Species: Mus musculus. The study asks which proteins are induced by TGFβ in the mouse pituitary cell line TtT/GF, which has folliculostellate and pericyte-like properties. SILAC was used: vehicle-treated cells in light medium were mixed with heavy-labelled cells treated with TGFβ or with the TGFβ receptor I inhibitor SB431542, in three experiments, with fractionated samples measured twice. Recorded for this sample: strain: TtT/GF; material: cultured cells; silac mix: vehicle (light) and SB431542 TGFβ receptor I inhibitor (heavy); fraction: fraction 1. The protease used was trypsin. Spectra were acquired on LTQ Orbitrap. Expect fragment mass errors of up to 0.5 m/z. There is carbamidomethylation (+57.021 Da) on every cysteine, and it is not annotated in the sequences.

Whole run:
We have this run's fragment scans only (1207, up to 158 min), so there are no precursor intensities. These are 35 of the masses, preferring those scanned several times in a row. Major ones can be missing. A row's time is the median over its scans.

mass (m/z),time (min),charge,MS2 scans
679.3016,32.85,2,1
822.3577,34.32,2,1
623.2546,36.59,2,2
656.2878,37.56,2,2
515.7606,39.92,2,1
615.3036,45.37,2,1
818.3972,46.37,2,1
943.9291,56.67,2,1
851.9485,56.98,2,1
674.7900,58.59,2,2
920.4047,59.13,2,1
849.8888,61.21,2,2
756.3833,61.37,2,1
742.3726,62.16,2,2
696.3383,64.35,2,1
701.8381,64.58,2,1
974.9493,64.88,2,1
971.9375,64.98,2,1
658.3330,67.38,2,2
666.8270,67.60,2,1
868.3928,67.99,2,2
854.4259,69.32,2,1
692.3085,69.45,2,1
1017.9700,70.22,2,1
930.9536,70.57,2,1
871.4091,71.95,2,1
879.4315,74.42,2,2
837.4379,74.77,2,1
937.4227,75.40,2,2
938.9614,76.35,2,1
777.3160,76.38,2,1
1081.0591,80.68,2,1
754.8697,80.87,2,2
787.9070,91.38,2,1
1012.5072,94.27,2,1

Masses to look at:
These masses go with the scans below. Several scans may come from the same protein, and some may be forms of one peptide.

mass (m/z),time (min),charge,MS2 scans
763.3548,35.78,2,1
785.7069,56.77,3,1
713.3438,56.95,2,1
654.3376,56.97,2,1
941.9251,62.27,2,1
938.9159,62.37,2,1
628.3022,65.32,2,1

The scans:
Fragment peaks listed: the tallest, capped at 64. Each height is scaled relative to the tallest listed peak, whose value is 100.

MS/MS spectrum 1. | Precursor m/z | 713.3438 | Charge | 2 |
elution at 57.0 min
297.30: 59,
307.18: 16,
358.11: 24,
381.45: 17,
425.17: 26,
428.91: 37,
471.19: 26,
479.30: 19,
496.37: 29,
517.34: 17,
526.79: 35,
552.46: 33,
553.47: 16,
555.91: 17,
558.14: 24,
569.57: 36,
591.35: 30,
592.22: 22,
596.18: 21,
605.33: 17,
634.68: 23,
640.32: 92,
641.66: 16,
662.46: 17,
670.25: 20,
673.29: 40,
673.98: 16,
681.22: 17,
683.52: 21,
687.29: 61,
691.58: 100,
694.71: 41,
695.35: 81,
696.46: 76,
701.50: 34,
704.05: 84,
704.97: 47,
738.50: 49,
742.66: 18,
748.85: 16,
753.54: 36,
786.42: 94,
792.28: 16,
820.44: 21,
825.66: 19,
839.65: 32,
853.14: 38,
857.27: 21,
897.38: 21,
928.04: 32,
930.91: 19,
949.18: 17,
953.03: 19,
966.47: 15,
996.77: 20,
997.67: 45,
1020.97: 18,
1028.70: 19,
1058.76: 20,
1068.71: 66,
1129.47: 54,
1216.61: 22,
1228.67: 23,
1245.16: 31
Best match: DELADEIANSASGK[Label:13C(6)]
Certainty: 0.99
Not ruled out: nothing close
From: Myosin-10 (Myh10, Q61879)
Peak identities: 297.30 [y3 +SGK[Label:13C(6)]], 569.57 [y6 +NSA], 640.32 [y7 +A], 753.54 [y8 +I], 997.67 [y10 +DE], 1068.71 [y11 +A], 591.35 [y12^2 +L], 358.11 [b3 +DEL], 673.29 [b6 +ADE], 786.42 [b7 +I], 1129.47 [b11], 1216.61 [b12 +S]

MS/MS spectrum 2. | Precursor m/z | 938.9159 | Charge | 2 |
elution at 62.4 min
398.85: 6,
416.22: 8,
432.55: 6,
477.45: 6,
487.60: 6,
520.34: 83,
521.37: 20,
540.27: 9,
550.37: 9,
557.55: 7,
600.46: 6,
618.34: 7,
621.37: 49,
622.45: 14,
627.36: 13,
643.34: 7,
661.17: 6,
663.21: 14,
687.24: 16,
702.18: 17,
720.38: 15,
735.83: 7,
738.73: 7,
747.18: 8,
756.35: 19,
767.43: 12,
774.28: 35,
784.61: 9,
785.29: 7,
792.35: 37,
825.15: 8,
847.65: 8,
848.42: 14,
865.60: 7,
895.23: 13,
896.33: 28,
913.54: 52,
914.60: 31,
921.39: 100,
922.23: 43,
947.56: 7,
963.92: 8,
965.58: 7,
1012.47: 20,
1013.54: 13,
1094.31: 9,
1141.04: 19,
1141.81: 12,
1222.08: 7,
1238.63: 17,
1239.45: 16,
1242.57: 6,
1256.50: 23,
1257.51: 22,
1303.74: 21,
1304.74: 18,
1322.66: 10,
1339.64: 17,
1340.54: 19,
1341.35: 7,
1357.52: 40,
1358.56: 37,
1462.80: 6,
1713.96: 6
Best match: DNADGTYQVEYTPFEK
Certainty: 0.99
Not ruled out: nothing close
From: Filamin-B (Flnb, Q80X90)
Peak identities: 520.34 [y4], 621.37 [y5 +T], 784.61 [y6 +Y], 913.54 [y7 +E], 1012.47 [y8 +V], 1303.74 [y10 +YQ], 416.22 [b4], 865.60 [b8], 1256.50 [b11 +VEY], 1357.52 [b12 +T], 767.43 [y6-NH3], 896.33 [y7-NH3], 643.34 [y10-H2O^2], 720.38 [b7-NH3], 848.42 [b8-NH3], 947.56 [b9-NH3], 1238.63 [b11-H2O], 1339.64 [b12-H2O], 1340.54 [b12-NH3], 521.37 [y4 13C], 622.45 [y5 13C], 914.60 [y7 13C], 1013.54 [y8 13C], 1239.45 [b11-H2O 13C], 1257.51 [b11 13C], 1304.74 [y10 13C], 1341.35 [b12-NH3 13C], 1358.56 [b12 13C]

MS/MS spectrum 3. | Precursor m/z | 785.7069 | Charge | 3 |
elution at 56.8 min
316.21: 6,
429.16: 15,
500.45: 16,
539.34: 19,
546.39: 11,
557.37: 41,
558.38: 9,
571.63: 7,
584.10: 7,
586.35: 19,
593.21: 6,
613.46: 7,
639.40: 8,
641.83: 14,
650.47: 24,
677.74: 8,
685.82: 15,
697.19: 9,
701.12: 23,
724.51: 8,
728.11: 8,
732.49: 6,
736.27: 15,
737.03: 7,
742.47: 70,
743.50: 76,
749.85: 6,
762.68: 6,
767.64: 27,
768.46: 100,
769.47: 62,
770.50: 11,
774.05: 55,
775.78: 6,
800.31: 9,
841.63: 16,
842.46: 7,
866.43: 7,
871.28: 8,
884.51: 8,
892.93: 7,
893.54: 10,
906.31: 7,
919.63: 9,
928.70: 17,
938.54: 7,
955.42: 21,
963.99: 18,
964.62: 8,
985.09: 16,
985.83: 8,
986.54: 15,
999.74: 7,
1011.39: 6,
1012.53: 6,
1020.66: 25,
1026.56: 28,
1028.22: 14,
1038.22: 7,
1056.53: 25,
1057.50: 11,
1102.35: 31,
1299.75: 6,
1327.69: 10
Best match: EGNPEEDITADQTNAQAAALYK[Label:13C(6)]
Certainty: 0.99
Not ruled out: nothing close
From: Macrophage-capping protein (Capg, Q99LB4)
Peak identities: 316.21 [y2 +YK[Label:13C(6)]], 429.16 [y3 +L], 500.45 [y4 +A], 955.42 [y9], 1299.75 [y12 +DQT], 685.82 [y13^2 +A], 736.27 [y14^2 +T], 1028.22 [y19^2], 586.35 [b11^2], 701.12 [b13^2 +QT], 892.93 [b17^2], 928.70 [b18^2 +A], 963.99 [b19^2 +A], 1020.66 [b20^2 +L], 1102.35 [b21^2 +Y], 938.54 [y9-NH3], 866.43 [b8-H2O], 919.63 [b18-H2O^2], 1011.39 [b20-H2O^2], 650.47 [y12^2 or b12^2], 841.63 [y8 or y16-H2O^2], 1056.53 [y10 or b10]

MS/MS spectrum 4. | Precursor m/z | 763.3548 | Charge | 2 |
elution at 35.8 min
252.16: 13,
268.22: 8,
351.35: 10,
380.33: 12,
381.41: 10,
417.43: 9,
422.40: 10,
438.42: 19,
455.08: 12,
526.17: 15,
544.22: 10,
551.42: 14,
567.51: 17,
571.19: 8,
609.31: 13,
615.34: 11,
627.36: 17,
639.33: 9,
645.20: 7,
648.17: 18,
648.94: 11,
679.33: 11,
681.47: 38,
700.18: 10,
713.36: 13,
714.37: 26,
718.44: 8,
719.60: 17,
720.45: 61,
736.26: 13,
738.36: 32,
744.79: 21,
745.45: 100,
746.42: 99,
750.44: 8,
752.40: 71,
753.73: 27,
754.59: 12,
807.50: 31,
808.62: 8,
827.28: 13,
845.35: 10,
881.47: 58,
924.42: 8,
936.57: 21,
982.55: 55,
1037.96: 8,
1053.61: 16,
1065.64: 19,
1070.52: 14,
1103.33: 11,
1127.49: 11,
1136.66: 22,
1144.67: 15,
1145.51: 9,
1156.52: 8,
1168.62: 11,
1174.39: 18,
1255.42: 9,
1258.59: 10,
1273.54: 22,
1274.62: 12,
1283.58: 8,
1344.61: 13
Best match: ELDDATEANEGLSR[Label:13C(6)]
Certainty: 0.99
Not ruled out: nothing close
From: Myosin-10 (Myh10, Q61879)
Peak identities: 268.22 [y2 +SR[Label:13C(6)]], 438.42 [y4 +GL], 567.51 [y5 +E], 681.47 [y6 +N], 752.40 [y7 +A], 881.47 [y8 +E], 982.55 [y9 +T], 1053.61 [y10 +A], 1168.62 [y11 +D], 1283.58 [y12 +D], 544.22 [b5], 645.20 [b6 +T], 845.35 [b8 +EA], 1258.59 [b12], 627.36 [b6-H2O], 1070.52 [b10-H2O], 1127.49 [b11-H2O]

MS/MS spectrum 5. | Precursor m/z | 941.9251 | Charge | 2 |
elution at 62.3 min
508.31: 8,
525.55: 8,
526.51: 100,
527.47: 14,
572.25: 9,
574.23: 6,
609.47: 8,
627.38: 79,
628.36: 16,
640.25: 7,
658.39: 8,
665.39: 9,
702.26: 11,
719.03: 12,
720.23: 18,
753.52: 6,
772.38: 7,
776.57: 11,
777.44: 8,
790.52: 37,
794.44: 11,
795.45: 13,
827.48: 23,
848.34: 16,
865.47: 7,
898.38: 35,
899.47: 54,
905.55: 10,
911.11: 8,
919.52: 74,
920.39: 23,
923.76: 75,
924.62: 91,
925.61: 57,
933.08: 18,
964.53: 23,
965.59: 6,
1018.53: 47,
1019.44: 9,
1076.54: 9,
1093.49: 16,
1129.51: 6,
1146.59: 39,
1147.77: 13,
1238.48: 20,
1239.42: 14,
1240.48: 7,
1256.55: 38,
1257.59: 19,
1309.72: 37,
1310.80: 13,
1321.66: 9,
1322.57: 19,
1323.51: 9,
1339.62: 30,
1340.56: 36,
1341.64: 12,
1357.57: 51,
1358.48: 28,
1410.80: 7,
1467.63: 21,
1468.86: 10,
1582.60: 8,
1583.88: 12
Compared with scan 2, the neutral mass is about 6.02 Da heavier. The peaks in common include that scan's b8, b11 and b12. Moved by the same mass: that scan's y4 to 526.51, y5 to 627.38, y6 to 790.52, y7 to 919.52, y8 to 1018.53.
Best match: DNADGTYQVEYTPFEK[Label:13C(6)]
Certainty: 0.99
Not ruled out: nothing close
From: Filamin-B (Flnb, Q80X90)
Peak identities: 526.51 [y4], 627.38 [y5 +T], 790.52 [y6 +Y], 919.52 [y7 +E], 1018.53 [y8 +V], 1146.59 [y9 +Q], 1309.72 [y10 +Y], 1410.80 [y11 +T], 1467.63 [y12 +G], 827.48 [y14^2 +AD], 574.23 [b6], 865.47 [b8 +YQ], 964.53 [b9 +V], 1093.49 [b10 +E], 1256.55 [b11 +Y], 1357.57 [b12 +T], 508.31 [y4-H2O], 609.47 [y5-H2O], 772.38 [y6-H2O], 1129.51 [y9-NH3], 720.23 [b7-NH3], 848.34 [b8-NH3], 1076.54 [b10-NH3], 1238.48 [b11-H2O], 1339.62 [b12-H2O], 1340.56 [b12-NH3], 933.08 [prec-H2O^2], 527.47 [y4 13C], 628.36 [y5 13C], 920.39 [y7 13C], 965.59 [b9 13C], 1019.44 [y8 13C], 1147.77 [y9 13C], 1239.42 [b11-H2O 13C], 1257.59 [b11 13C], 1310.80 [y10 13C], 1341.64 [b12-NH3 13C], 1358.48 [b12 13C]

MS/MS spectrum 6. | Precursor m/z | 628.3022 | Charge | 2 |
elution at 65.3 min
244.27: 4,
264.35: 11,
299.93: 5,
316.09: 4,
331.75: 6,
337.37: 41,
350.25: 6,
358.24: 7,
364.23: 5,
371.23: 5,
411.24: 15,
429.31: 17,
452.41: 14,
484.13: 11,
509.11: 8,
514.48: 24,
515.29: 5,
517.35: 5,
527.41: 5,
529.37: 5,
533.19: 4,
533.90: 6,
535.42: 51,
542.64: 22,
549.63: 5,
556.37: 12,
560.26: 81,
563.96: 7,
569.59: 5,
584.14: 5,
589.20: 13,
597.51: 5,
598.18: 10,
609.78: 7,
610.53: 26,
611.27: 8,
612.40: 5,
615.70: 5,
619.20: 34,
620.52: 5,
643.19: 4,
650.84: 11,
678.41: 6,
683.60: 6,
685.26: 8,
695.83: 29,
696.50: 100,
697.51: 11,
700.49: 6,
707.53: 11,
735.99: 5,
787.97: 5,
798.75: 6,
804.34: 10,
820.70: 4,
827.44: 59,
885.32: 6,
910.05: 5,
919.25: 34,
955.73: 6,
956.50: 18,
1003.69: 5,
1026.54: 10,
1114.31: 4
Best match: ADIEMPFDPSK[Label:13C(6)]
Certainty: 0.99
Not ruled out: nothing close
From: Filamin-B (Flnb, Q80X90)
Peak identities: 337.37 [y3 +PSK[Label:13C(6)]], 452.41 [y4 +D], 696.50 [y6 +PF], 827.44 [y7 +M], 956.50 [y8 +E], 535.42 [y9^2 +I], 429.31 [b4], 560.26 [b5 +M], 804.34 [b7 +PF], 919.25 [b8 +D], 678.41 [y6-H2O], 411.24 [b4-H2O], 619.20 [prec-H2O^2], 697.51 [y6 13C]

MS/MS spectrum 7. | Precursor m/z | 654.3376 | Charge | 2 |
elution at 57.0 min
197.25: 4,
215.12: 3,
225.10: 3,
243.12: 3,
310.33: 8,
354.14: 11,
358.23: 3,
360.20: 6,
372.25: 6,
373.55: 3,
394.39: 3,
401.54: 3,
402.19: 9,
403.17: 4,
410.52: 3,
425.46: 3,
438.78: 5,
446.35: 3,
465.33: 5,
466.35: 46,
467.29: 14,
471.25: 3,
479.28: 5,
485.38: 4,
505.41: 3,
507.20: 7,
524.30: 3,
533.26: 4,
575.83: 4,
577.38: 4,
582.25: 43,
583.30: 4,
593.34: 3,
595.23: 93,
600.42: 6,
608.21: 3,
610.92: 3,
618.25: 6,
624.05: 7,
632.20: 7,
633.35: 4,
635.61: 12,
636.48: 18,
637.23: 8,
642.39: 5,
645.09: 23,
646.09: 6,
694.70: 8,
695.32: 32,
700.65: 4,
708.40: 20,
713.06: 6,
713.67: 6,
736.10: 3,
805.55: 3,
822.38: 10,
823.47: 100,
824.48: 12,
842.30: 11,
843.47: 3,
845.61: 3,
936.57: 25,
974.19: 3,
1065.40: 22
Best match: EIEIDIEPTDK[Label:13C(6)]
Certainty: 0.99
Not ruled out: nothing close
From: Ubiquitin-like protein NEDD8 (Nedd8, P29595)
Peak identities: 466.35 [y4], 595.23 [y5 +E], 708.40 [y6 +I], 823.47 [y7 +D], 936.57 [y8 +I], 1065.40 [y9 +E], 243.12 [b2 +EI], 372.25 [b3 +E], 485.38 [b4 +I], 600.42 [b5 +D], 842.30 [b7 +IE], 577.38 [y5-H2O], 805.55 [y7-H2O], 225.10 [b2-H2O], 354.14 [b3-H2O], 582.25 [b5-H2O], 695.32 [b6-H2O], 215.12 [a2], 645.09 [prec-H2O^2], 583.30 [b5-H2O 13C], 843.47 [b7 13C]

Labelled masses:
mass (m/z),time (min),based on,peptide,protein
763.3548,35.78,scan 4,ELDDATEANEGLSR[Label:13C(6)],Myh10
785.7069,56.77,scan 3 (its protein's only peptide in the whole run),EGNPEEDITADQTNAQAAALYK[Label:13C(6)],Capg (rests on one peptide)
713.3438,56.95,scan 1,DELADEIANSASGK[Label:13C(6)],Myh10
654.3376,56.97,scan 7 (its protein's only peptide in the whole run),EIEIDIEPTDK[Label:13C(6)],Nedd8 (rests on one peptide)
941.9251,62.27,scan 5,DNADGTYQVEYTPFEK[Label:13C(6)],Flnb
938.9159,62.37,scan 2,DNADGTYQVEYTPFEK,Flnb
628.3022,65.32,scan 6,ADIEMPFDPSK[Label:13C(6)],Flnb

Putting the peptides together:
- Scans 1 and 4: 2 peptides of Myosin-10 (Myh10, Q61879). These scans cover residues 1711-1724 and 1906-1919 of its 1976 residues.
- Scans 2, 5 and 6: 2 peptides of Filamin-B (Flnb, Q80X90). These scans cover residues 1125-1135 and 1284-1299 of its 2602 residues.